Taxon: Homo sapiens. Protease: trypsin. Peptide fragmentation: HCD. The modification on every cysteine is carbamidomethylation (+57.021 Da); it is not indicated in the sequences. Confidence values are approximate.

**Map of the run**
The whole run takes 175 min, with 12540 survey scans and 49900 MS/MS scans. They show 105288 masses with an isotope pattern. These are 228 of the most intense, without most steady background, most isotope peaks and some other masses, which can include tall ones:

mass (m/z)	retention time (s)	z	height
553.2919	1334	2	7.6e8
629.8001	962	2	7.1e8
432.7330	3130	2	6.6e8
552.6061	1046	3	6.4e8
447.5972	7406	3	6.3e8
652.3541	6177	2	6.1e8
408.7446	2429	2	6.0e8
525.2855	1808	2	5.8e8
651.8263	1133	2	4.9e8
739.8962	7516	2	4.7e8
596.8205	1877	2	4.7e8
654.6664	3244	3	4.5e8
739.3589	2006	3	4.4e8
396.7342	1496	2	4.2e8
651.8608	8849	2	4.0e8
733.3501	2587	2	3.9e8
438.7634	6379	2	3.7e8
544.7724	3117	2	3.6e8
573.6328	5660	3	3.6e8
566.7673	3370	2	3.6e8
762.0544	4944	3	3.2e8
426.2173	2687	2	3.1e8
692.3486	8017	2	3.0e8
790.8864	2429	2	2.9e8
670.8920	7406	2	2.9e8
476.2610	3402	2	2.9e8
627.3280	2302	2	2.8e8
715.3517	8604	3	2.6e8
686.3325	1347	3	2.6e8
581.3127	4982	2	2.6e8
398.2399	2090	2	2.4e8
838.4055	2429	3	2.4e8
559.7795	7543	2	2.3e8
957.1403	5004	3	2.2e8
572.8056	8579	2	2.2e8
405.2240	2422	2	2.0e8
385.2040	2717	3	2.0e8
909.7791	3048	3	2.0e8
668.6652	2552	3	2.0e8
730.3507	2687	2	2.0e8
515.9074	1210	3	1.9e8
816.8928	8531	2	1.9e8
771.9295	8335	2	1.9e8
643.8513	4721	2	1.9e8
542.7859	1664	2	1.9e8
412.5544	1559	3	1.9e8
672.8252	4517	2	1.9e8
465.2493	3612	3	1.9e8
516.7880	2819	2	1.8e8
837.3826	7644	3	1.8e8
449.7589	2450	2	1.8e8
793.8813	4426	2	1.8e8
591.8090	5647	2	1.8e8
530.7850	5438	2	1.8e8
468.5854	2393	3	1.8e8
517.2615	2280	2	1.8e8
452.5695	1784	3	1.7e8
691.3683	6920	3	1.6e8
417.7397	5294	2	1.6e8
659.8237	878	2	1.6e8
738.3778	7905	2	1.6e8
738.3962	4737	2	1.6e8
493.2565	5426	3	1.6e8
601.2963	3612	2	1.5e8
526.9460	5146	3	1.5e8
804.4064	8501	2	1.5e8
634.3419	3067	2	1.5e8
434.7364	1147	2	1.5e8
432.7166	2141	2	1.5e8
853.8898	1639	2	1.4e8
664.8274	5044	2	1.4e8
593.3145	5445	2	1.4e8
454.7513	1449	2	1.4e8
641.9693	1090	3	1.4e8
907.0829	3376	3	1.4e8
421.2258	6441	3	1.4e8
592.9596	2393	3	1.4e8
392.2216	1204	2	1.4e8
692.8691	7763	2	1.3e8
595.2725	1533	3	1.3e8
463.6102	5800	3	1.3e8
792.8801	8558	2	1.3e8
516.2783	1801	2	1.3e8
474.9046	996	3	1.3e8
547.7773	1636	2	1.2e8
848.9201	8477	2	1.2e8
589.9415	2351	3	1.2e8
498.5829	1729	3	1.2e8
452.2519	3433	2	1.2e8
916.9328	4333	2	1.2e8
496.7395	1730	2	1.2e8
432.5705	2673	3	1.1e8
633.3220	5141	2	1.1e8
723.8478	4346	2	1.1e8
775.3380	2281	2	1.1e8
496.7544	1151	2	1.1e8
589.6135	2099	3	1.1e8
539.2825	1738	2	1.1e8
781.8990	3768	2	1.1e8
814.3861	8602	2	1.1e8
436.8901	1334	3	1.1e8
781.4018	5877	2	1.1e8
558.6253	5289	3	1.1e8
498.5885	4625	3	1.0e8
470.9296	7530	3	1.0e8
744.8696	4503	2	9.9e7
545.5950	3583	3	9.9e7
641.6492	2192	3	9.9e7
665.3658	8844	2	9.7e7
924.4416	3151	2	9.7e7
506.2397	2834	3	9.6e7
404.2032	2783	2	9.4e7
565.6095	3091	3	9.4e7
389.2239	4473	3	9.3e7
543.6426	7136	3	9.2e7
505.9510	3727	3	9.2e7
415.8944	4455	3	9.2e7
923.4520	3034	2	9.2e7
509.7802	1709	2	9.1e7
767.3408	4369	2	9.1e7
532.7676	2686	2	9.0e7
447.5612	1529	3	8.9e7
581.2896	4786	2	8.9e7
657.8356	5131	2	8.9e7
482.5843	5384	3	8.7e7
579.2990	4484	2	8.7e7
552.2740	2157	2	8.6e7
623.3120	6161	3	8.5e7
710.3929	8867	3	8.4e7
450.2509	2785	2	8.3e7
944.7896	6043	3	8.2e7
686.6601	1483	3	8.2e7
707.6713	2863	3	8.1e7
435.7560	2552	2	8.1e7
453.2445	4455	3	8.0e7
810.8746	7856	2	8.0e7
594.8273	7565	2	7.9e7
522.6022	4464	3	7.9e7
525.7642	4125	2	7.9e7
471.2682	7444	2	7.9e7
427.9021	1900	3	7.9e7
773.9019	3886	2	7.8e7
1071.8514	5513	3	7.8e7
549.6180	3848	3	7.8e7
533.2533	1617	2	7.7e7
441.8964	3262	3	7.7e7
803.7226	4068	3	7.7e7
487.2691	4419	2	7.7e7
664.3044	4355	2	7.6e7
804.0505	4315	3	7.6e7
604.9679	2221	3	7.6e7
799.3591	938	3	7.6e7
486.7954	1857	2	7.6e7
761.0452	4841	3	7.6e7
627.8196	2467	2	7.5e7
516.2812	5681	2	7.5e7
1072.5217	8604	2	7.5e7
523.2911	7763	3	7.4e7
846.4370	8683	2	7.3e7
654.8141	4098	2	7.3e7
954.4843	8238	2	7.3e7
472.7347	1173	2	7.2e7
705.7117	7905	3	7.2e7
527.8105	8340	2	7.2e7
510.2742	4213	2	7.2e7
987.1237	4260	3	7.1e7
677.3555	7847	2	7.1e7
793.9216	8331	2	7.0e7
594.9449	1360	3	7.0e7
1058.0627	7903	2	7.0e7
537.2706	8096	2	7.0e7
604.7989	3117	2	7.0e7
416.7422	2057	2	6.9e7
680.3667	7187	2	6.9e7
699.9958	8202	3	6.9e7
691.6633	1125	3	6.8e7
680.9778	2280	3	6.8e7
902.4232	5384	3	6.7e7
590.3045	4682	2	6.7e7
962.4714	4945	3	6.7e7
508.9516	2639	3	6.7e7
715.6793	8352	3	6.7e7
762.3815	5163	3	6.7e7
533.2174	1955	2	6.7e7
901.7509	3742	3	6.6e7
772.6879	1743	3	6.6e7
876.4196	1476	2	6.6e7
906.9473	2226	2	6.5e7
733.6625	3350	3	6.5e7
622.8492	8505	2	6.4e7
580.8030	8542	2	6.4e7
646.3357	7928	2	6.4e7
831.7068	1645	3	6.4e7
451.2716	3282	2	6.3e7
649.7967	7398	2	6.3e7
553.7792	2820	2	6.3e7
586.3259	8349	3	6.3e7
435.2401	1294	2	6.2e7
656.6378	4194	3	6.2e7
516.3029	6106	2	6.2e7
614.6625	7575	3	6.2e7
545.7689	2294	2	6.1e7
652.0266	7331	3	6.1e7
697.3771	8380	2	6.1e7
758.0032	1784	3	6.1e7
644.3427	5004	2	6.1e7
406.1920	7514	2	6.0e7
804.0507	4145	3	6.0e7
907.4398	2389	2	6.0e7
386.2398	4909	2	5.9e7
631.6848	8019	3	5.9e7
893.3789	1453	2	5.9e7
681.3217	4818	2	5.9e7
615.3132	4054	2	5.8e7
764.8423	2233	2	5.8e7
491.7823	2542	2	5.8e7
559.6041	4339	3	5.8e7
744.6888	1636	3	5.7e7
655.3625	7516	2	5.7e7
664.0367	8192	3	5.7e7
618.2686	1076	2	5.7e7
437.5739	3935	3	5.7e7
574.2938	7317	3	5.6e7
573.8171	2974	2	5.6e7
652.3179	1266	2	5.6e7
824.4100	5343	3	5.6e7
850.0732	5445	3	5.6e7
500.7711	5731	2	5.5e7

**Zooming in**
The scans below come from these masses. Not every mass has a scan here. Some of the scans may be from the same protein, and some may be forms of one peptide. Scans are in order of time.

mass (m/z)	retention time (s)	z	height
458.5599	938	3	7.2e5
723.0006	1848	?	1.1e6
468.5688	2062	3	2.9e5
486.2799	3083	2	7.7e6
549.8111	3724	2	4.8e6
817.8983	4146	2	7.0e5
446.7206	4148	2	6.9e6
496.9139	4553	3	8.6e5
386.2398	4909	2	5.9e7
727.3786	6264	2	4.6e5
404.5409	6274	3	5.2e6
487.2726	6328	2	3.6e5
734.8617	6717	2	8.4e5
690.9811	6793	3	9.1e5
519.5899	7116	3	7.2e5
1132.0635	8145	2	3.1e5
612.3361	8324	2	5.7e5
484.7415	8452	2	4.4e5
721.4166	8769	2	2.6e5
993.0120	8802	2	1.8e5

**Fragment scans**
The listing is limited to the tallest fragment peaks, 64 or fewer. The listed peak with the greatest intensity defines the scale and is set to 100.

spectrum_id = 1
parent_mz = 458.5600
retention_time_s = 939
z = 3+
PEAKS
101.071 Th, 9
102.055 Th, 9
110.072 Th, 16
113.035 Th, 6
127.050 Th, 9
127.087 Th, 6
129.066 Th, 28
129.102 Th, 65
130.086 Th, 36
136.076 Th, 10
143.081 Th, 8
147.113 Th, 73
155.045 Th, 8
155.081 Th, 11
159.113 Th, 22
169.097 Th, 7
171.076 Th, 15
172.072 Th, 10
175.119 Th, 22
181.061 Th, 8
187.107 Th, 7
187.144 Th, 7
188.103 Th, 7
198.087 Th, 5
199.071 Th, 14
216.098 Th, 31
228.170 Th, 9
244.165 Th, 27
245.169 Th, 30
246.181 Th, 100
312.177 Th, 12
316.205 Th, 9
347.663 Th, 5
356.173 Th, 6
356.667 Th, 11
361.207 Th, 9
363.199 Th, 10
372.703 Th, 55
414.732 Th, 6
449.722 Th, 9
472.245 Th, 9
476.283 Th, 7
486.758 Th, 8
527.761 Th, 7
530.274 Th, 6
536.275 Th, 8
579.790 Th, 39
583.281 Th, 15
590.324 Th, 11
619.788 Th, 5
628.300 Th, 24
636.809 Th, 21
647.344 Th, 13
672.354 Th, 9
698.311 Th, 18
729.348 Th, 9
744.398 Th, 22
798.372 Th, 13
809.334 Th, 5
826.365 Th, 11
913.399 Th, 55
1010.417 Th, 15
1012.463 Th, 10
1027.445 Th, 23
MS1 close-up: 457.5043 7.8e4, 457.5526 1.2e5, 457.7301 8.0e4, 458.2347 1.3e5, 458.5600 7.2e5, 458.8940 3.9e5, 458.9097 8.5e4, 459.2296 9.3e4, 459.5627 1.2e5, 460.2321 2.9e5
ID: TNSQDRPVDDVK
Confidence in the match: 99%
Alternative assignments: none close
Protein: Peptidyl-prolyl cis-trans isomerase-like 1 (PPIL1, Q9Y3C6)
Ion assignments:
mz,ion
246.181,y2
147.113,y1
129.102,y1-H2O
579.790,y10++
130.086,y1-NH3
216.098,b2
628.300,y11-NH3++
636.809,y11++
199.071,b2-NH3
361.207,y3
449.722,b8++
228.170,y2-H2O
101.071,Imm-Q
672.354,y6
472.245,y8++
536.275,y9++
527.761,y9-NH3++
188.103,a2
414.732,y7++
198.087,b2-H2O

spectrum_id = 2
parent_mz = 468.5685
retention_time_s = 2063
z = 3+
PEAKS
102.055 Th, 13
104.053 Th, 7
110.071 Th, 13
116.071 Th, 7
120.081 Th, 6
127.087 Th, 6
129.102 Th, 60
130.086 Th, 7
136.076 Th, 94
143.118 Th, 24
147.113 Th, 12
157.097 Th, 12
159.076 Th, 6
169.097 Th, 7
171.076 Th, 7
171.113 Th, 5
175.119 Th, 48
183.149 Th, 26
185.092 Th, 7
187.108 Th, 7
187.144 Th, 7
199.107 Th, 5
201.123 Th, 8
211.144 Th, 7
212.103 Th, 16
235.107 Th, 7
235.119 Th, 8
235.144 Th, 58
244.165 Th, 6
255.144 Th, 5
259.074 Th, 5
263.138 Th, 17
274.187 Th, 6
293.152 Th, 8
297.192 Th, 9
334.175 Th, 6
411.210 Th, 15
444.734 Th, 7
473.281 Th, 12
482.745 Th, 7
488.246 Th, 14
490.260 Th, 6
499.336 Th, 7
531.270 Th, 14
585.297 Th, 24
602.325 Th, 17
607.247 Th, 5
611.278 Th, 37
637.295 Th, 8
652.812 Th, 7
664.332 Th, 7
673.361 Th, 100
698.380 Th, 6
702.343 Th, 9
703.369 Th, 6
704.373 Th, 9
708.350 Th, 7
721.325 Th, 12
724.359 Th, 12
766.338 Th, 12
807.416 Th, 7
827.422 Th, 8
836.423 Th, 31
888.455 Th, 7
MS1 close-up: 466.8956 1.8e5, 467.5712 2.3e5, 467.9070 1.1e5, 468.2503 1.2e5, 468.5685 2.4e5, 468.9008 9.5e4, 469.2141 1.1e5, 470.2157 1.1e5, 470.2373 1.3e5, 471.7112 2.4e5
ID: VNEPHELPPTDR
Confidence in the match: 99%
Alternative assignments: none close
Protein: Leucine-rich repeat-containing protein 7 (LRRC7, Q96NW7)
Ion assignments:
mz,ion
175.119,y1
585.297,y5
531.270,y9++
488.246,y4
110.071,Imm-H
102.055,Imm-E
702.343,parent++
827.422,y7
293.152,y5++
652.812,y11++
482.745,y8++
698.380,y6

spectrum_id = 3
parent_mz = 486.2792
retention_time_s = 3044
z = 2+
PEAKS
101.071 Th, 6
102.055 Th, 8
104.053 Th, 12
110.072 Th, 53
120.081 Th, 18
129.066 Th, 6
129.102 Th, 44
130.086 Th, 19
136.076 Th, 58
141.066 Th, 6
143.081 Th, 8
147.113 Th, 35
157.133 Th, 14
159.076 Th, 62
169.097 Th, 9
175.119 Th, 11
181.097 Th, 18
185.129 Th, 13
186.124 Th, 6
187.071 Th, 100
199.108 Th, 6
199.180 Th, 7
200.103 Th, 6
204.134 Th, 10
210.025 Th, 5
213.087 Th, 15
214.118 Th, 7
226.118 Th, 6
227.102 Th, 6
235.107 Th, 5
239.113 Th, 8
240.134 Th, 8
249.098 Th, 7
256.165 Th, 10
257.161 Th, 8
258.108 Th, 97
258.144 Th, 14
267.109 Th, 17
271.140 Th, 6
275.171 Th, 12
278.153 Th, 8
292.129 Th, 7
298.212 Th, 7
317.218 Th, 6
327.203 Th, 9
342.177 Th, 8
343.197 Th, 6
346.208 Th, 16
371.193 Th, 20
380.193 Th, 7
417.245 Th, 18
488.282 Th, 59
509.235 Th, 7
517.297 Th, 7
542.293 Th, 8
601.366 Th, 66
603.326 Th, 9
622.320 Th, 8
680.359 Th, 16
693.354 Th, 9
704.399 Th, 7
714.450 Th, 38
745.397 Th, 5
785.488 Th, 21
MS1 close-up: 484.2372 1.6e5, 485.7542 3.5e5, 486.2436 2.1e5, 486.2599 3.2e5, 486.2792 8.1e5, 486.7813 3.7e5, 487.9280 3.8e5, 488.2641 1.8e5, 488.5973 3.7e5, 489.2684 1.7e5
ID: QELIAELR
Confidence in the match: 98%
Alternative assignments: none close
Protein: Formin-like protein 2 (FMNL2, Q96PY5) (or a close relative)
Ion assignments:
mz,ion
258.108,b2
601.366,y5
488.282,y4
714.450,y6
371.193,b3
417.245,y3
175.119,y1
102.055,Imm-E
298.212,LIA internal
101.071,a1
343.197,a3

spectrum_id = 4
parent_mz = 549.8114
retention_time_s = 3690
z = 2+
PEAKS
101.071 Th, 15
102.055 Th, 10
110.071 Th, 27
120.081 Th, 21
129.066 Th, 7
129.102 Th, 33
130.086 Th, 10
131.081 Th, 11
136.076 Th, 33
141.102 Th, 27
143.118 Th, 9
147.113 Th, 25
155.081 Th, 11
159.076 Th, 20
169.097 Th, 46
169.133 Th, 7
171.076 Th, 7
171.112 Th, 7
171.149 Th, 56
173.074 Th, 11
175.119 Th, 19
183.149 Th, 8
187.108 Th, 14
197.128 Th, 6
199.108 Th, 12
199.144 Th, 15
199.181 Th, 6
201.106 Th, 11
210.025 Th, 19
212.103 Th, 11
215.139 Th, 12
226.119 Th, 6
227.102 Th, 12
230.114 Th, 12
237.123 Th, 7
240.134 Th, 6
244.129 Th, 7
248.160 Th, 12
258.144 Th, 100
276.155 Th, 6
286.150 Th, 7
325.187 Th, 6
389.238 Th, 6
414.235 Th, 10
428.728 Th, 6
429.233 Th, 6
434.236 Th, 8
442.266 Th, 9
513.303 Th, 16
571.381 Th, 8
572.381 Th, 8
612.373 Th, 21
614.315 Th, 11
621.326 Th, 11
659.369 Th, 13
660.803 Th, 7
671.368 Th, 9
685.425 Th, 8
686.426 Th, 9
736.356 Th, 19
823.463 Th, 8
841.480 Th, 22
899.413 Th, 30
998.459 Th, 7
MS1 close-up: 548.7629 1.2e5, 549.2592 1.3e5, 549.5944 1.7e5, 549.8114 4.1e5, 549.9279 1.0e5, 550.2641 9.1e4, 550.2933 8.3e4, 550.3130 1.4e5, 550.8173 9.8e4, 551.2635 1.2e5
ID: KENPVVVGEK
Confidence in the match: 35%
Alternative assignments: GAKGEPAVIEK, probability 5%
Protein: AN1-type zinc finger protein 6 (ZFAND6, Q6FIF0), if the peptide is right
Ion assignments (best match):
mz,ion
258.144,b2
129.102,y1-H2O
147.113,y1
841.480,y8
612.373,y6-H2O
513.303,y5-H2O
414.235,y4-H2O
102.055,Imm-E
130.086,y1-NH3
823.463,b8
240.134,b2-H2O
276.155,y2
325.187,b6-H2O++

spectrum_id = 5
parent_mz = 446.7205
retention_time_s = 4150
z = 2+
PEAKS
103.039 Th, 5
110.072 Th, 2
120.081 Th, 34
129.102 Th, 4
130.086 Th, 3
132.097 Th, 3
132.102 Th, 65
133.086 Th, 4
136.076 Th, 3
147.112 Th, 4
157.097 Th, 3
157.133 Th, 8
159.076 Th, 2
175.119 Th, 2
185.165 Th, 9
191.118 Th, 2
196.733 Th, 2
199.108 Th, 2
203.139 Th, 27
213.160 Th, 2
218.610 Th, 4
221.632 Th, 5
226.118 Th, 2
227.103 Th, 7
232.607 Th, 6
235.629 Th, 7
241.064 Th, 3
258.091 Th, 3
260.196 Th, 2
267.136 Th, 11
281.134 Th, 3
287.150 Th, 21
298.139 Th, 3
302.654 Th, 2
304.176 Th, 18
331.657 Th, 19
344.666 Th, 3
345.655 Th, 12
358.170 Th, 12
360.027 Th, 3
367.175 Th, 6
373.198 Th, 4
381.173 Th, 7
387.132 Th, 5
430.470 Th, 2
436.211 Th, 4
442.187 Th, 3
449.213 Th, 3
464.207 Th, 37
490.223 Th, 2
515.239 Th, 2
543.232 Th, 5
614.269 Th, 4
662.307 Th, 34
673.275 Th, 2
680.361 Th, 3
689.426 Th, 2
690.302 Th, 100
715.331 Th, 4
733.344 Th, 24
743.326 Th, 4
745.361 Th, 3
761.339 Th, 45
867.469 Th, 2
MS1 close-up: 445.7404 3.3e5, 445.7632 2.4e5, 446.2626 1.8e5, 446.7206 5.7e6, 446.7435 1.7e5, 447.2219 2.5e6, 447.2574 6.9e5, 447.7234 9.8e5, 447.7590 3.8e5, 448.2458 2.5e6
ID: FRCPEAI
Confidence in the match: 50%
Alternative assignments: FRCPEAL, probability 50%
Protein: Actin, cytoplasmic 2 (ACTG1, P63261) (or a close relative)
Ion assignments (best match):
mz,ion
690.302,b5
132.102,y1
761.339,b6
464.207,b3
120.081,Imm-F
662.307,a5
203.139,y2
733.344,a6
287.150,b2-NH3
304.176,b2
345.655,b5++
227.103,PE internal
381.173,b6++
543.232,RCPE internal
387.132,CPE internal
436.211,a3
743.326,b6-H2O
298.139,PEA internal
258.091,CP internal
281.134,b4++
745.361,y6
199.108,PE-CO internal
673.275,b5-NH3

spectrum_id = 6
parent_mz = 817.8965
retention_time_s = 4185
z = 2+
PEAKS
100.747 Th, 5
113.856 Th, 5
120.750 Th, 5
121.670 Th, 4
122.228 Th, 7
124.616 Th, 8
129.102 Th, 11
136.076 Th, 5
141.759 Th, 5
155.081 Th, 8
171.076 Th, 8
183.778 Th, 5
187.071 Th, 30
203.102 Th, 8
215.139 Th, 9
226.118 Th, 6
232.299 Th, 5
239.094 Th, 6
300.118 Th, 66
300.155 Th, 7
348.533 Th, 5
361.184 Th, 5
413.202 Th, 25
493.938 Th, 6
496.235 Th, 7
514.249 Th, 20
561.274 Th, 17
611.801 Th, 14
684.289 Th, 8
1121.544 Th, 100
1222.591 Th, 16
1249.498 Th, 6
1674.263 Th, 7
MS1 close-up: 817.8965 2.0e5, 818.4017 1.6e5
ID: [+42.0106]-AGELTPEEEAQYKK
Confidence in the match: 80%
Alternative assignments: none close
Protein: Calmodulin-like protein 5 (CALML5, Q9NZT1), a common contaminant, if the peptide is right
Ion assignments:
mz,ion
1121.544,y9
300.118,b3
187.071,GE internal
413.202,b4
514.249,b5
561.274,y9++
1222.591,y10
611.801,y10++
129.102,y1-H2O
215.139,LT internal
171.076,b2
300.155,GEL internal
496.235,b5-H2O
136.076,Imm-Y

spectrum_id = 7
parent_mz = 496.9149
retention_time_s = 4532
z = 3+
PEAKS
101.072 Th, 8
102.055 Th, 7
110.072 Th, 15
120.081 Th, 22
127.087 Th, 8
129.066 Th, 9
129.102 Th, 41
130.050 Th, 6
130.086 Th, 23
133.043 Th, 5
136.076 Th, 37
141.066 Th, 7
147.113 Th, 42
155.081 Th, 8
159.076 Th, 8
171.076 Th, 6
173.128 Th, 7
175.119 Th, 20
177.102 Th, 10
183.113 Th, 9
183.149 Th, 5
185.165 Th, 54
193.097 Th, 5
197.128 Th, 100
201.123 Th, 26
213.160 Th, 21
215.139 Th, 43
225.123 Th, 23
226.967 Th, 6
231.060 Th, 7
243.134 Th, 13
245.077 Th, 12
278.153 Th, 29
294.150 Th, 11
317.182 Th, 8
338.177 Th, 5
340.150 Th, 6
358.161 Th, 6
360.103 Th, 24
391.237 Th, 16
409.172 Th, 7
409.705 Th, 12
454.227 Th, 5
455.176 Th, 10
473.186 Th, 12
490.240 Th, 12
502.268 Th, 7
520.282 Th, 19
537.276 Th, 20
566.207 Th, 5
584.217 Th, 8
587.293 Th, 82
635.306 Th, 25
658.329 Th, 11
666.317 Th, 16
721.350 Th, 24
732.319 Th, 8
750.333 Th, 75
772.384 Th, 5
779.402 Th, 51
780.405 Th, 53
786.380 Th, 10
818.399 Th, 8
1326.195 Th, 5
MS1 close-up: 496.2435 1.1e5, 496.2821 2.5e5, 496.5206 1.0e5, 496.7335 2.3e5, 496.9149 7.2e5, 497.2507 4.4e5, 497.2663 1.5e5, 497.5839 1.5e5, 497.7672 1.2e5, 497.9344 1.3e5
ID: VKDLSCQAPWER
Confidence in the match: 80%
Alternative assignments: none close
Protein: Leucine-rich repeat-containing protein 7 (LRRC7, Q96NW7), if the peptide is right
Ion assignments:
mz,ion
587.293,y4
175.119,y1
490.240,y3
294.150,y4++
658.329,y5
786.380,y6
101.072,Imm-Q
102.055,Imm-E
133.043,Imm-C(cam)
Probable second peptide in the scan: ELDDELMK, 2+, precursor 496.73. Ions: y1 147.113, b2 243.134, y2 278.153, b3 358.161, y3 391.237, b4 473.186, y4 520.282, y5 635.306, y6 750.333

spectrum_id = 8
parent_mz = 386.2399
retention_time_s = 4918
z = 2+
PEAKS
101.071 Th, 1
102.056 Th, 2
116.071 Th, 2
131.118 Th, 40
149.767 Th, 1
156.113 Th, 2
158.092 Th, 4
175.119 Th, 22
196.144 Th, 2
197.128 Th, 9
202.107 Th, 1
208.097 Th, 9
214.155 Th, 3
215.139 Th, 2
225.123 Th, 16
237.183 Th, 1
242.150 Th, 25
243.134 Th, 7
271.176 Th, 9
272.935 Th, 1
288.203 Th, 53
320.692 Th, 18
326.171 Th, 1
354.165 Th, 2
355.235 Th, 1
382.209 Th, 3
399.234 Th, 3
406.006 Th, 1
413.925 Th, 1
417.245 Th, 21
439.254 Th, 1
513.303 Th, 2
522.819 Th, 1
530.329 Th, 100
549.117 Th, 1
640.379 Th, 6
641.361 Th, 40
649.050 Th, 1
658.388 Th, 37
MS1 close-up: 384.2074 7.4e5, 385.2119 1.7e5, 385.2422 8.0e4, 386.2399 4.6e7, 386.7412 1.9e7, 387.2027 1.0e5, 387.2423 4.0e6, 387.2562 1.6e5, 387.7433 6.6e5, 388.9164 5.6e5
ID: ALGLELR
Confidence in the match: 40%
Alternative assignments: LGAELIR, probability 15%; LAGLELR, probability 5%
Protein: Protocadherin alpha-C2 (PCDHAC2, Q9Y5I4) (or a close relative), if the peptide is right
Ion assignments (best match):
mz,ion
530.329,y4
288.203,y2
242.150,b3
175.119,y1
417.245,y3
225.123,LE-H2O internal
271.176,y2-NH3
243.134,LE internal
158.092,y1-NH3
214.155,a3
399.234,y3-H2O
513.303,y4-NH3
215.139,LE-CO internal
102.056,Imm-E
355.235,b4

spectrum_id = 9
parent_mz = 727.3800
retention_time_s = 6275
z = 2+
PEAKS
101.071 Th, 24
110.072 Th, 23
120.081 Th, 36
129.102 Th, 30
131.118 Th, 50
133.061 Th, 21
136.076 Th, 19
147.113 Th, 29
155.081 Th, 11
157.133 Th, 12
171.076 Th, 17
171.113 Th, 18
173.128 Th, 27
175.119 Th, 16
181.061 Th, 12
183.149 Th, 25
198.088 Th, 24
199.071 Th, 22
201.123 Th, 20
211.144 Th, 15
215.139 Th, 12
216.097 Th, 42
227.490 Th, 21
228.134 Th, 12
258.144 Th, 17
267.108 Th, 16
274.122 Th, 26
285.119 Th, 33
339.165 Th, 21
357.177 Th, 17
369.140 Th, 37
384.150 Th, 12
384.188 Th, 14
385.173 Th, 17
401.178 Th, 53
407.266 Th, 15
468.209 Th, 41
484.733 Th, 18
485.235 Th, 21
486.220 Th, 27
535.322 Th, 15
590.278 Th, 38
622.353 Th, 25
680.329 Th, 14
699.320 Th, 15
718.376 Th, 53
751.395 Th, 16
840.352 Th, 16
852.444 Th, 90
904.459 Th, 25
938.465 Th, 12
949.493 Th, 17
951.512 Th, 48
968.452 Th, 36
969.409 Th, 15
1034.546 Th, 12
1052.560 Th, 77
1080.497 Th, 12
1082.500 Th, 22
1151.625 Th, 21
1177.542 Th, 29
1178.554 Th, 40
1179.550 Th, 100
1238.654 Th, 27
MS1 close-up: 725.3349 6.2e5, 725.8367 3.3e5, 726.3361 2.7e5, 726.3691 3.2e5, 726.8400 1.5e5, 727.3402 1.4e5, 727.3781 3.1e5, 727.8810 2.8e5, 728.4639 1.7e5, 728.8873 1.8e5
ID: QSSVTVTESQFLK
Confidence in the match: 99%
Alternative assignments: none close
Protein: Leucine-rich repeat-containing protein 7 (LRRC7, Q96NW7)
Ion assignments:
mz,ion
852.444,y7
1052.560,y9
718.376,parent-H2O++
951.512,y8
216.097,b2
1178.554,b11-NH3 iso1
120.081,Imm-F
285.119,b3-H2O
129.102,y1-H2O
147.113,y1
1177.542,b11-NH3
1238.654,y11
486.220,b5-NH3
173.128,VT-CO internal
622.353,y5
198.088,b2-H2O
101.071,a1
199.071,b2-NH3
1151.625,y10
485.235,b5-H2O
201.123,VT internal
385.173,b4-NH3
751.395,y6
535.322,y4
407.266,y3
384.188,b4-H2O
1034.546,y9-H2O

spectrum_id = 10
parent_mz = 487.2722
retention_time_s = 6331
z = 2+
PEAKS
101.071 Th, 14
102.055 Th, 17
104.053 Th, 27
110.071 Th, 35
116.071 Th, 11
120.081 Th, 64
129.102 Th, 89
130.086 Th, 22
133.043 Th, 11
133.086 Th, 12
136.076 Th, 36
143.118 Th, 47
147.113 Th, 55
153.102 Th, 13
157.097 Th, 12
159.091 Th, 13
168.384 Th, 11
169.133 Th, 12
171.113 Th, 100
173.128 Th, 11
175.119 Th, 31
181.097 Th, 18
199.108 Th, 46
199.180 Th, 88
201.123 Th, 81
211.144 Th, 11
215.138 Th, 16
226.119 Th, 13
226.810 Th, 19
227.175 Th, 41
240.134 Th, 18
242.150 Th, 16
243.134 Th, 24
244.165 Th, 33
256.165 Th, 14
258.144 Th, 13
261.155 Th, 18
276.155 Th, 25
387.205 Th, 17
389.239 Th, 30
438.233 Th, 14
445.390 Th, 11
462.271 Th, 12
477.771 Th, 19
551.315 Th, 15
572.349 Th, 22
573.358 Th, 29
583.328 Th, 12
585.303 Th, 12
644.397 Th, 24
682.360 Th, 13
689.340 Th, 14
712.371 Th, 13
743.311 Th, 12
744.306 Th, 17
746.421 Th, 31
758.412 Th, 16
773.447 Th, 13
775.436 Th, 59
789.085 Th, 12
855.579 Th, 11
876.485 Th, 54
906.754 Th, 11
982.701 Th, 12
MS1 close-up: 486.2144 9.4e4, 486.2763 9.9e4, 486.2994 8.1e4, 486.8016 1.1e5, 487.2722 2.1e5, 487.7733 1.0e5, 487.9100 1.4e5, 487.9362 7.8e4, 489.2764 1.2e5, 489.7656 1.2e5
ID: PTMAALLEK
Confidence in the match: 99%
Alternative assignments: none close
Protein: Leucine-rich repeat-containing protein 7 (LRRC7, Q96NW7)
Ion assignments:
mz,ion
171.113,a2
129.102,y1-H2O
775.436,y7
147.113,y1
876.485,y8
199.108,b2
389.239,y3
573.358,y5
104.053,Imm-M
276.155,y2
644.397,y6
130.086,y1-NH3
181.097,b2-H2O
102.055,Imm-E
387.205,MAAL internal
758.412,y7-NH3
256.165,AAL internal
258.144,y2-H2O
585.303,b6

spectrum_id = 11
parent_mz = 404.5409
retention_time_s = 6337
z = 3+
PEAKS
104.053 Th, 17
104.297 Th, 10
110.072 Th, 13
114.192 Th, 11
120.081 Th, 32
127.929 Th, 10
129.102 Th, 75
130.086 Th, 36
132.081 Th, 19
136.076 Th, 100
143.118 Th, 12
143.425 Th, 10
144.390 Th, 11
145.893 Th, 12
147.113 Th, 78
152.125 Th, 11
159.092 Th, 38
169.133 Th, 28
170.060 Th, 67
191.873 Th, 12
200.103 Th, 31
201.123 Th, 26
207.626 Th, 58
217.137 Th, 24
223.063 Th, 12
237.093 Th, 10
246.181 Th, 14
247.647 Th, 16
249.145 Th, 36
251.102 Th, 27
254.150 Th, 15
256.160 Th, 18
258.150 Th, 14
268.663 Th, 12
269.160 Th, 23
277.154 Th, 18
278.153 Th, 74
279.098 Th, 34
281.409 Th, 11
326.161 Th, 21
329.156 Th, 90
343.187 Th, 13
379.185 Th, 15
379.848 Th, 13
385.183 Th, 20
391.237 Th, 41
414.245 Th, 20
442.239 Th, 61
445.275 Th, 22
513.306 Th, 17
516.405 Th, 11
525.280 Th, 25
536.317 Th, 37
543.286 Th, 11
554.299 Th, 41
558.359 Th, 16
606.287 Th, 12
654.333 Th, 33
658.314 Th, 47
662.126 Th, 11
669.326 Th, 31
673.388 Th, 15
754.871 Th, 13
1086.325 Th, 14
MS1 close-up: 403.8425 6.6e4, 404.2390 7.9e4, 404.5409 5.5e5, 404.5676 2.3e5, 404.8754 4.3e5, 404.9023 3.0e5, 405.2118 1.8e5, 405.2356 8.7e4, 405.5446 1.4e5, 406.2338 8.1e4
ID: GRDLTDYLMK
Confidence in the match: 99%
Alternative assignments: none close
Protein: Actin, cytoplasmic 2 (ACTG1, P63261) (or a close relative)
Ion assignments:
mz,ion
136.076,Imm-Y
329.156,b3
147.113,y1
129.102,y1-H2O
278.153,y2
442.239,b4
658.314,b6
554.299,y4
391.237,y3
130.086,y1-NH3
669.326,y5
525.280,b5-H2O
326.161,y5-H2O++
414.245,a4
104.053,Imm-M
543.286,b5

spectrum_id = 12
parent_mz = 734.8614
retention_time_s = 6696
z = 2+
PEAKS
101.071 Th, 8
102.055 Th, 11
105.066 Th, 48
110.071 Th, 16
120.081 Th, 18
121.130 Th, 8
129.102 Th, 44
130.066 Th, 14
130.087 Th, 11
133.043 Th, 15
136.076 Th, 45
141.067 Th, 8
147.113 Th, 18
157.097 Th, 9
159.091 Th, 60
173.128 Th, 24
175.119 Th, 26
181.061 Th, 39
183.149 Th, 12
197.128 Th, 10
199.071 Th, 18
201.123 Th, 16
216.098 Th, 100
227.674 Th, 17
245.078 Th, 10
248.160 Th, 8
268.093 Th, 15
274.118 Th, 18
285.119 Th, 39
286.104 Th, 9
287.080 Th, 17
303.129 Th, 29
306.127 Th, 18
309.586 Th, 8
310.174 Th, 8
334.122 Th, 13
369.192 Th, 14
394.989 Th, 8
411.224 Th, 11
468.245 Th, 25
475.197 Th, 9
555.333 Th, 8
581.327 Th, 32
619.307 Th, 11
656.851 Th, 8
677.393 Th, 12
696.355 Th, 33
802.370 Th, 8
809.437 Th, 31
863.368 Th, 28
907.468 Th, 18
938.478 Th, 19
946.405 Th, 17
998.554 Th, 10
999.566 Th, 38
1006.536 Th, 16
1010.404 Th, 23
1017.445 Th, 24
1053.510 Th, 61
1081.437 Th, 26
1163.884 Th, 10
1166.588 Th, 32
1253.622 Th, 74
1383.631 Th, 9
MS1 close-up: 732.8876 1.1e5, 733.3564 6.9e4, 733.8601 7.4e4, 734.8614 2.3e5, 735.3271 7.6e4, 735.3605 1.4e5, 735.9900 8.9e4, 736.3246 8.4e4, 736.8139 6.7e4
ID: SQSIDEIDIGTYK
Confidence in the match: 99%
Alternative assignments: none close
Protein: Leucine-rich repeat-containing protein 7 (LRRC7, Q96NW7)
Ion assignments:
mz,ion
216.098,b2
1253.622,y11
1053.510,y9
136.076,Imm-Y
129.102,y1-H2O
285.119,b3-H2O
696.355,y6
1166.588,y10
581.327,y5
809.437,y7
303.129,b3
468.245,y4
173.128,SI-CO internal
938.478,y8
147.113,y1
199.071,b2-NH3
201.123,SI internal
130.087,y1-NH3
102.055,Imm-E
411.224,y3
245.078,DE internal
286.104,b3-NH3
101.071,Imm-Q
310.174,y2

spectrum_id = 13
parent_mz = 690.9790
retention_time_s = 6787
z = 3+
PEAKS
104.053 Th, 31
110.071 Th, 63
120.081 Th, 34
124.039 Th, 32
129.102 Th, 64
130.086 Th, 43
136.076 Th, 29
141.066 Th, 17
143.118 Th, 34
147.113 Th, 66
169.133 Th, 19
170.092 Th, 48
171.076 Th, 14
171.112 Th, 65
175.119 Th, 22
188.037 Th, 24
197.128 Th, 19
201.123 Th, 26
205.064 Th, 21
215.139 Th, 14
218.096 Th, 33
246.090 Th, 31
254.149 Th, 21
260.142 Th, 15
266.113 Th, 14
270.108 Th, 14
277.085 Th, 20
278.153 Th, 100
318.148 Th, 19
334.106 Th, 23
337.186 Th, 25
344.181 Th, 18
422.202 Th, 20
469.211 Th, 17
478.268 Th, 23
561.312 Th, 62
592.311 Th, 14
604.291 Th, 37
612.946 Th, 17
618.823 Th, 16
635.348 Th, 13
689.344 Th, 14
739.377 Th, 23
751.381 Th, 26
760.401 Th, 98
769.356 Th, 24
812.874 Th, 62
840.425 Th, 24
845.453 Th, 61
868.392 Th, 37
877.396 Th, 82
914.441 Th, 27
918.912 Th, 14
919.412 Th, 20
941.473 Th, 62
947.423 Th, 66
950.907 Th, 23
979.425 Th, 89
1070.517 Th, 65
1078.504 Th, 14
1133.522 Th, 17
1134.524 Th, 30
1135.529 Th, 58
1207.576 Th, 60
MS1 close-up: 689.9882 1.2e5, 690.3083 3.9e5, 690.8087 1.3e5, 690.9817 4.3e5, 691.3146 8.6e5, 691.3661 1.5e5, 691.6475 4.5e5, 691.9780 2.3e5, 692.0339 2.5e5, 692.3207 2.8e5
ID: LGM[+15.9949]ESCGIHETTFNSIMK
Confidence in the match: 99%
Alternative assignments: none close
Protein: Actin, cytoplasmic 2 (ACTG1, P63261) (or a close relative)
Ion assignments:
mz,ion
278.153,y2
979.425,y17++
877.396,y15++
947.423,y17-CH4SO++
147.113,y1
171.112,b2
1070.517,y9
129.102,y1-H2O
110.071,Imm-H
812.874,y14++
941.473,y8
1207.576,y10
130.086,y1-NH3
868.392,y15-H2O++
604.291,y10++
143.118,a2
120.081,Imm-F
104.053,Imm-M
201.123,SI internal
840.425,y7
769.356,y13++
739.377,y6
334.106,GM[+15.9949]E internal
478.268,y4
950.907,y16++
205.064,GM[+15.9949] internal
254.149,b3-CH4SO
919.412,y16-CH4SO++ iso1
277.085,M[+15.9949]E internal
318.148,b3
260.142,y2-H2O
592.311,y5
918.912,y16-CH4SO++
689.344,y12++

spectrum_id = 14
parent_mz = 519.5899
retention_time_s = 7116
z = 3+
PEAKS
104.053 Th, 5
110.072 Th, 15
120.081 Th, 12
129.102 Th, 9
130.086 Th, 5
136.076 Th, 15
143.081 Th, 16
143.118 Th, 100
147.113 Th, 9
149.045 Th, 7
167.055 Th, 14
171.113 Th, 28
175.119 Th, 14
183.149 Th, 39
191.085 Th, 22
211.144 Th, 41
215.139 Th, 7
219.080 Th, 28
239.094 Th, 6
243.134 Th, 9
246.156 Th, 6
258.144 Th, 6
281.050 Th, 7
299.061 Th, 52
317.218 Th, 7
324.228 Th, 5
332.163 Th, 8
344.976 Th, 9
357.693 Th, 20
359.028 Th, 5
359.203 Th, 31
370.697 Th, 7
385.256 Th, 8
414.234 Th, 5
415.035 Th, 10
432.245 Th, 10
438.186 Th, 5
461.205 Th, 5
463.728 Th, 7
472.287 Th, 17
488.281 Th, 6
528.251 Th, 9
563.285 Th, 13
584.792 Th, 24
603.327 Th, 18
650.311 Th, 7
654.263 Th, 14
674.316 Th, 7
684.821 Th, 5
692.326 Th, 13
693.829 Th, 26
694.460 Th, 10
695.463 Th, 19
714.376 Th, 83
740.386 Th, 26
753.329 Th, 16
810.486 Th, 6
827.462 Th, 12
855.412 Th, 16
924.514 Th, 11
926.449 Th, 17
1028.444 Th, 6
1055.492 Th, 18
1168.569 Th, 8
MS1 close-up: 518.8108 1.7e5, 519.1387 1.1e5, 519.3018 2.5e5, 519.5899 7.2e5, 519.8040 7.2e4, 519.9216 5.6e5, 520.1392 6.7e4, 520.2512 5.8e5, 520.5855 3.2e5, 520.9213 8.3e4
ID: AVSMLEADHMLPSR
Confidence in the match: 99%
Alternative assignments: none close
Protein: Plakophilin-2 (PKP2, Q99959)
Ion assignments:
mz,ion
143.118,a2
359.203,y3
171.113,b2
740.386,y6
693.829,y12++
584.792,y10++
1055.492,y9
603.327,y5
472.287,y4
926.449,y8
855.412,y7
110.072,Imm-H
175.119,y1
528.251,y9++
1168.569,y10
332.163,SML internal
370.697,y6++
650.311,y11++
463.728,y8++
258.144,b3
104.053,Imm-M
461.205,SMLE internal
684.821,y12-H2O++

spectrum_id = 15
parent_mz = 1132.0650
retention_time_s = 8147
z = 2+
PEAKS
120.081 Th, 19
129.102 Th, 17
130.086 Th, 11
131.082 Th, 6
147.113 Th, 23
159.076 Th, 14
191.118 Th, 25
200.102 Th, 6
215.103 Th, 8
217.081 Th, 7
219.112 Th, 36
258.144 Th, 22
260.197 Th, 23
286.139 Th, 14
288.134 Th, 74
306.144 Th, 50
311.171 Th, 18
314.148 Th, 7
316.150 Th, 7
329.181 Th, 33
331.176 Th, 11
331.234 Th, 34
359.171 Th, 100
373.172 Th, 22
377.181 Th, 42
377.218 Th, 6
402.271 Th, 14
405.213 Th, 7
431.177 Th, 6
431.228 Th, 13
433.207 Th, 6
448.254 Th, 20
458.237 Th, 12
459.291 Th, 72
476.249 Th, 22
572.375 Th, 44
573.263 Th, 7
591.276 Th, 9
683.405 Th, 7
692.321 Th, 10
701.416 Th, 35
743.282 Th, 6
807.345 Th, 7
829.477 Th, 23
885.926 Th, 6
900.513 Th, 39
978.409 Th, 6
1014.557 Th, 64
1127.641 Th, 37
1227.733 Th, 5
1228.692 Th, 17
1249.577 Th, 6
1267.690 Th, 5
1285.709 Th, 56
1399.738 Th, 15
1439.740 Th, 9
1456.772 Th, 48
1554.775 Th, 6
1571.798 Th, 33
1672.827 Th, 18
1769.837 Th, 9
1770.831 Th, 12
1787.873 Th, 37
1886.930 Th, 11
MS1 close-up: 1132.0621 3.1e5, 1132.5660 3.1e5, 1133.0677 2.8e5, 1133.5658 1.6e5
ID: AFSAVDTDGNGTINAQELGAALK
Confidence in the match: 99%
Alternative assignments: none close
Protein: Calmodulin-like protein 5 (CALML5, Q9NZT1), a common contaminant
Ion assignments:
mz,ion
359.171,b4-H2O
288.134,b3-H2O
459.291,y5
1014.557,y10
1285.709,y13
306.144,b3
1456.772,y15
572.375,y6
377.181,b4
900.513,y9
1787.873,y18
1127.641,y11
219.112,b2
701.416,y7
331.234,y3
329.181,TIN internal
1571.798,y16
191.118,a2
147.113,y1
829.477,y8
260.197,y2
476.249,b5
258.144,SAV internal
373.172,SAVD internal
448.254,a5
120.081,Imm-F
311.171,TIN-H2O internal
129.102,y1-H2O
1228.692,y12
402.271,y4
159.076,SA internal
286.139,AVD internal
458.237,b5-H2O
1770.831,y18-NH3
1886.930,y19
130.086,y1-NH3
692.321,b7
591.276,b6
1439.740,y15-NH3
215.103,VD internal
405.213,FSAV internal
573.263,b6-H2O
217.081,DT internal
314.148,NAQ internal
683.405,y7-H2O
316.150,VDT internal
807.345,b8
131.082,SA-CO internal
200.102,AQ internal
1554.775,y16-NH3
978.409,b10
885.926,y18-NH3++
431.177,VDTD internal
1249.577,b13
1267.690,y13-H2O

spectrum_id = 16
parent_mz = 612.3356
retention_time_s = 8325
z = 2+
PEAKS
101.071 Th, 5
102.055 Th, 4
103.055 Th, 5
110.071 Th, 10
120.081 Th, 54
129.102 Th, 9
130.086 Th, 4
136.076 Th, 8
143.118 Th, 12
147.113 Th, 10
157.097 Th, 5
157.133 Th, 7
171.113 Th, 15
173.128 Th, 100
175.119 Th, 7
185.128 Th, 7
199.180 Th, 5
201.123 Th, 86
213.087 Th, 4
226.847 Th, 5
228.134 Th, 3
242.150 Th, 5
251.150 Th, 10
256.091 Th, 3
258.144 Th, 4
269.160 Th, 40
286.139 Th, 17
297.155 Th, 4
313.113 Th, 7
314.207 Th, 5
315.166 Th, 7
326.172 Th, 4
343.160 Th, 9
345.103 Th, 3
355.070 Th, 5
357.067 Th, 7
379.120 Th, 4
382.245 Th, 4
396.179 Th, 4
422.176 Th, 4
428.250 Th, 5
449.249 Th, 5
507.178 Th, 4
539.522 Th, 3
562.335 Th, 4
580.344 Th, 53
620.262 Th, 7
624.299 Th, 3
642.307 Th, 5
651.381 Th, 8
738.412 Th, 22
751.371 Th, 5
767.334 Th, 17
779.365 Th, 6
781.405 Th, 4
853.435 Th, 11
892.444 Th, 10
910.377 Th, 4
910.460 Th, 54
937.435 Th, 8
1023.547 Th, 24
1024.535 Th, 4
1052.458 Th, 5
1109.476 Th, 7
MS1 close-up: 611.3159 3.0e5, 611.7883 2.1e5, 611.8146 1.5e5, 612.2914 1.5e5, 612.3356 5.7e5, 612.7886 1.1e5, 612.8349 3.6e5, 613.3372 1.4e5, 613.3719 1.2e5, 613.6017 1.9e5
ID: SLLGDSAPTLHL
Confidence in the match: 99%
Alternative assignments: none close
Protein: Arf-GAP domain and FG repeat-containing protein 1 (AGFG1, P52594)
Ion assignments:
mz,ion
173.128,a2
201.123,b2
910.460,y9
580.344,y5
269.160,y2
1023.547,y10
738.412,y7
286.139,LGD internal
171.113,LG internal
143.118,LG-CO internal
853.435,y8
251.150,y2-H2O
110.071,Imm-H
892.444,y9-H2O
651.381,y6
449.249,PTLH internal
314.207,b3
382.245,y3
562.335,y5-H2O

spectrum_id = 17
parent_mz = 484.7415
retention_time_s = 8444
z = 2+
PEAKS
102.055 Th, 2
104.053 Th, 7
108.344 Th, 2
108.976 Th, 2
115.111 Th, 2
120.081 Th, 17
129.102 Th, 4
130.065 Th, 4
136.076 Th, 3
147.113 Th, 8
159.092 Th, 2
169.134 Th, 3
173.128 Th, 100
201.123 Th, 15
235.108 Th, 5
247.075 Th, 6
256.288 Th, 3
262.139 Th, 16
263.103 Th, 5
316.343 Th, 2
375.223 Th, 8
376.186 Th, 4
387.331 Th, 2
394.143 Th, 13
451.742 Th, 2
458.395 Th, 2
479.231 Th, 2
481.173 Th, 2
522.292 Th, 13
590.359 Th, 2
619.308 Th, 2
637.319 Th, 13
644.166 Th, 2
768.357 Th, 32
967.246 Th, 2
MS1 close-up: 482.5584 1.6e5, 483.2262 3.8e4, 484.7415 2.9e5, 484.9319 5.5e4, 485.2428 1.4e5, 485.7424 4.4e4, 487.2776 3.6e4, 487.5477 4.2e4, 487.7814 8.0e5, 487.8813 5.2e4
ID: SLMDFLDK
Confidence in the match: 99%
Alternative assignments: none close
Protein: Protein unc-13 homolog C (UNC13C, Q8NB66)
Ion assignments:
mz,ion
173.128,a2
768.357,y6
120.081,Imm-F
262.139,y2
201.123,b2
637.319,y5
522.292,y4
394.143,MDF internal
375.223,y3
147.113,y1
104.053,Imm-M
247.075,MD internal
235.108,DF-CO internal
263.103,DF internal
129.102,y1-H2O
376.186,DFL internal
619.308,y5-H2O

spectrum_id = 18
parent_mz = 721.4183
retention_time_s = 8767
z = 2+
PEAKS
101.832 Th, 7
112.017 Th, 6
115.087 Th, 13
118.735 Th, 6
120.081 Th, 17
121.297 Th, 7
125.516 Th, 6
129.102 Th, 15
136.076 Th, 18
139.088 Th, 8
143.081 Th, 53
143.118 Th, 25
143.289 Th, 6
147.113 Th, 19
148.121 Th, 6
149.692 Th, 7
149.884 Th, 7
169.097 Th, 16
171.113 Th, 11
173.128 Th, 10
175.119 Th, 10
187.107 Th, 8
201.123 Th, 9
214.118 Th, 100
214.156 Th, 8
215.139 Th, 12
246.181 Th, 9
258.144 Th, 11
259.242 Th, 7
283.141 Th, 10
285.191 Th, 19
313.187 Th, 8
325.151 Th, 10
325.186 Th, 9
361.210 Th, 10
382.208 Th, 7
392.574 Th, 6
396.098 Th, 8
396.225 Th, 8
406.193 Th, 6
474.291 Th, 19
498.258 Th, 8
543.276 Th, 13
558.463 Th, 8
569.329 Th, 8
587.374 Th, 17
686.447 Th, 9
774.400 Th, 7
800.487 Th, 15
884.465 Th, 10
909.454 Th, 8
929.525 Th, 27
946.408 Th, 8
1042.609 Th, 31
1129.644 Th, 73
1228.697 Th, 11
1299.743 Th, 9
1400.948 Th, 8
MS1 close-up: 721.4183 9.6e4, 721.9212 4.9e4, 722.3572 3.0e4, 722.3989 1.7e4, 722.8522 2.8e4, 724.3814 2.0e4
ID: AAAVSLENVLLDVK
Confidence in the match: 99%
Alternative assignments: none close
Protein: Formin-like protein 2 (FMNL2, Q96PY5) (or a close relative)
Ion assignments:
mz,ion
214.118,b3
1129.644,y10
143.081,b2
1042.609,y9
929.525,y8
143.118,AV-CO internal
147.113,y1
285.191,a4
474.291,y4
587.374,y5
169.097,VS-H2O internal
800.487,y7
129.102,y1-H2O
115.087,a2
1228.697,y11
258.144,AVS internal
171.113,AV internal
361.210,y3
173.128,SL-CO internal
686.447,y6
201.123,SL internal
246.181,y2
1299.743,y12
313.187,b4
187.107,VS internal
382.208,b5-H2O

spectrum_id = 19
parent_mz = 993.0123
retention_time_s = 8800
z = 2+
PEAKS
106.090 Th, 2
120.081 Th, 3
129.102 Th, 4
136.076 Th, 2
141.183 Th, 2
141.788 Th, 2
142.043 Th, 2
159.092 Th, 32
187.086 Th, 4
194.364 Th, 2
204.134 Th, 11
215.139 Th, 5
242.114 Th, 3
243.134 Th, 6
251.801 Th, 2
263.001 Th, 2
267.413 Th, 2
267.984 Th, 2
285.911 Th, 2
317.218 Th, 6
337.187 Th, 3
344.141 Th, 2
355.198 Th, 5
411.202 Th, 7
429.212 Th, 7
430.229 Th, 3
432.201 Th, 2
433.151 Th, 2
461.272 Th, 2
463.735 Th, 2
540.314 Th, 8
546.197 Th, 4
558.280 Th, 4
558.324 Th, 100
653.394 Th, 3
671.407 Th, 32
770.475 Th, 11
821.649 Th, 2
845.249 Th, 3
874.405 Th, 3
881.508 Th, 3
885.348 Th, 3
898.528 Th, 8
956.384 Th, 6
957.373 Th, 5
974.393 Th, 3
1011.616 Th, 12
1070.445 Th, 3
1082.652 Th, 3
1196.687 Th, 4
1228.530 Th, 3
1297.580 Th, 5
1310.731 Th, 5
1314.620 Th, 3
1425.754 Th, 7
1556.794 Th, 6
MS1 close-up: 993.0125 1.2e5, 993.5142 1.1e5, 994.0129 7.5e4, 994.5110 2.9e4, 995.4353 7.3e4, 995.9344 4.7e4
ID: ELWMDNNALQVLPGSIGK
Confidence in the match: 99%
Alternative assignments: none close
Protein: Leucine-rich repeat-containing protein 7 (LRRC7, Q96NW7)
Ion assignments:
mz,ion
558.324,y6
159.092,Imm-W
671.407,y7
1011.616,y10
770.475,y8
204.134,y2
898.528,y9
540.314,y6-H2O
1425.754,y14
411.202,b3-H2O
429.212,b3
956.384,b8-H2O
1556.794,y15
243.134,b2
317.218,y3
1310.731,y13
1297.580,b11-NH3
215.139,a2
355.198,LPGS internal
957.373,b8-NH3
129.102,y1-H2O
1196.687,y12
881.508,y9-NH3
1082.652,y11
1070.445,b9-NH3
1314.620,b11
885.348,b7-H2O
974.393,b8
242.114,PGS internal
653.394,y7-H2O
461.272,y5
433.151,WMD internal

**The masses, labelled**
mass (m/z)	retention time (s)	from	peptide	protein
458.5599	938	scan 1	TNSQDRPVDDVK	PPIL1
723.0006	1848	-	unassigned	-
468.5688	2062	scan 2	VNEPHELPPTDR	LRRC7
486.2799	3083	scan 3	QELIAELR	FMNL2 (or a close relative)
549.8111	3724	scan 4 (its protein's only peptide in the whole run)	KENPVVVGEK (only a guess)	ZFAND6, if the peptide is right (rests on one peptide)
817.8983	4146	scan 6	[+42.0106]-AGELTPEEEAQYKK (uncertain)	CALML5, a contaminant, if the peptide is right
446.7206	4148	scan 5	FRCPEAI (I or L uncertain)	ACTG1 (or a close relative)
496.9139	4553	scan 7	VKDLSCQAPWER (uncertain)	LRRC7, if the peptide is right
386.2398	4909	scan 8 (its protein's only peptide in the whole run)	ALGLELR (only a guess)	PCDHAC2 (or a close relative), if the peptide is right (rests on one peptide)
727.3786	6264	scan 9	QSSVTVTESQFLK	LRRC7
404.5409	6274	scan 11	GRDLTDYLMK	ACTG1 (or a close relative)
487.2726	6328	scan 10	PTMAALLEK	LRRC7
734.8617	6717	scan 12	SQSIDEIDIGTYK	LRRC7
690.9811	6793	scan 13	LGM[+15.9949]ESCGIHETTFNSIMK	ACTG1 (or a close relative)
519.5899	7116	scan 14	AVSMLEADHMLPSR	PKP2
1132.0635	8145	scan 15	AFSAVDTDGNGTINAQELGAALK	CALML5, a contaminant
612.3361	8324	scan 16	SLLGDSAPTLHL	AGFG1
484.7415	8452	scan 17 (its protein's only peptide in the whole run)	SLMDFLDK	UNC13C (rests on one peptide)
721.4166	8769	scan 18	AAAVSLENVLLDVK	FMNL2 (or a close relative)
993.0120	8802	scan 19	ELWMDNNALQVLPGSIGK	LRRC7

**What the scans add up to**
- Scans 2, 9, 10, 12 and 19: 5 peptides of Leucine-rich repeat-containing protein 7 (LRRC7, Q96NW7). These scans cover residues 211-228, 947-959, 1131-1142, 1155-1167 and 1222-1230 of its 1537 residues. Scan 7 may belong here too.
- Scans 3 and 18: 2 peptides of Formin-like protein 2 (FMNL2, Q96PY5). These scans cover residues 891-904 and 1026-1033 of its 1086 residues. Each could also come from a close relative.
- Scans 5, 11 and 13: 3 peptides of Actin, cytoplasmic 2 (ACTG1, P63261). These scans cover residues 182-191, 255-261 and 267-284 of its 375 residues. Each could also come from a close relative.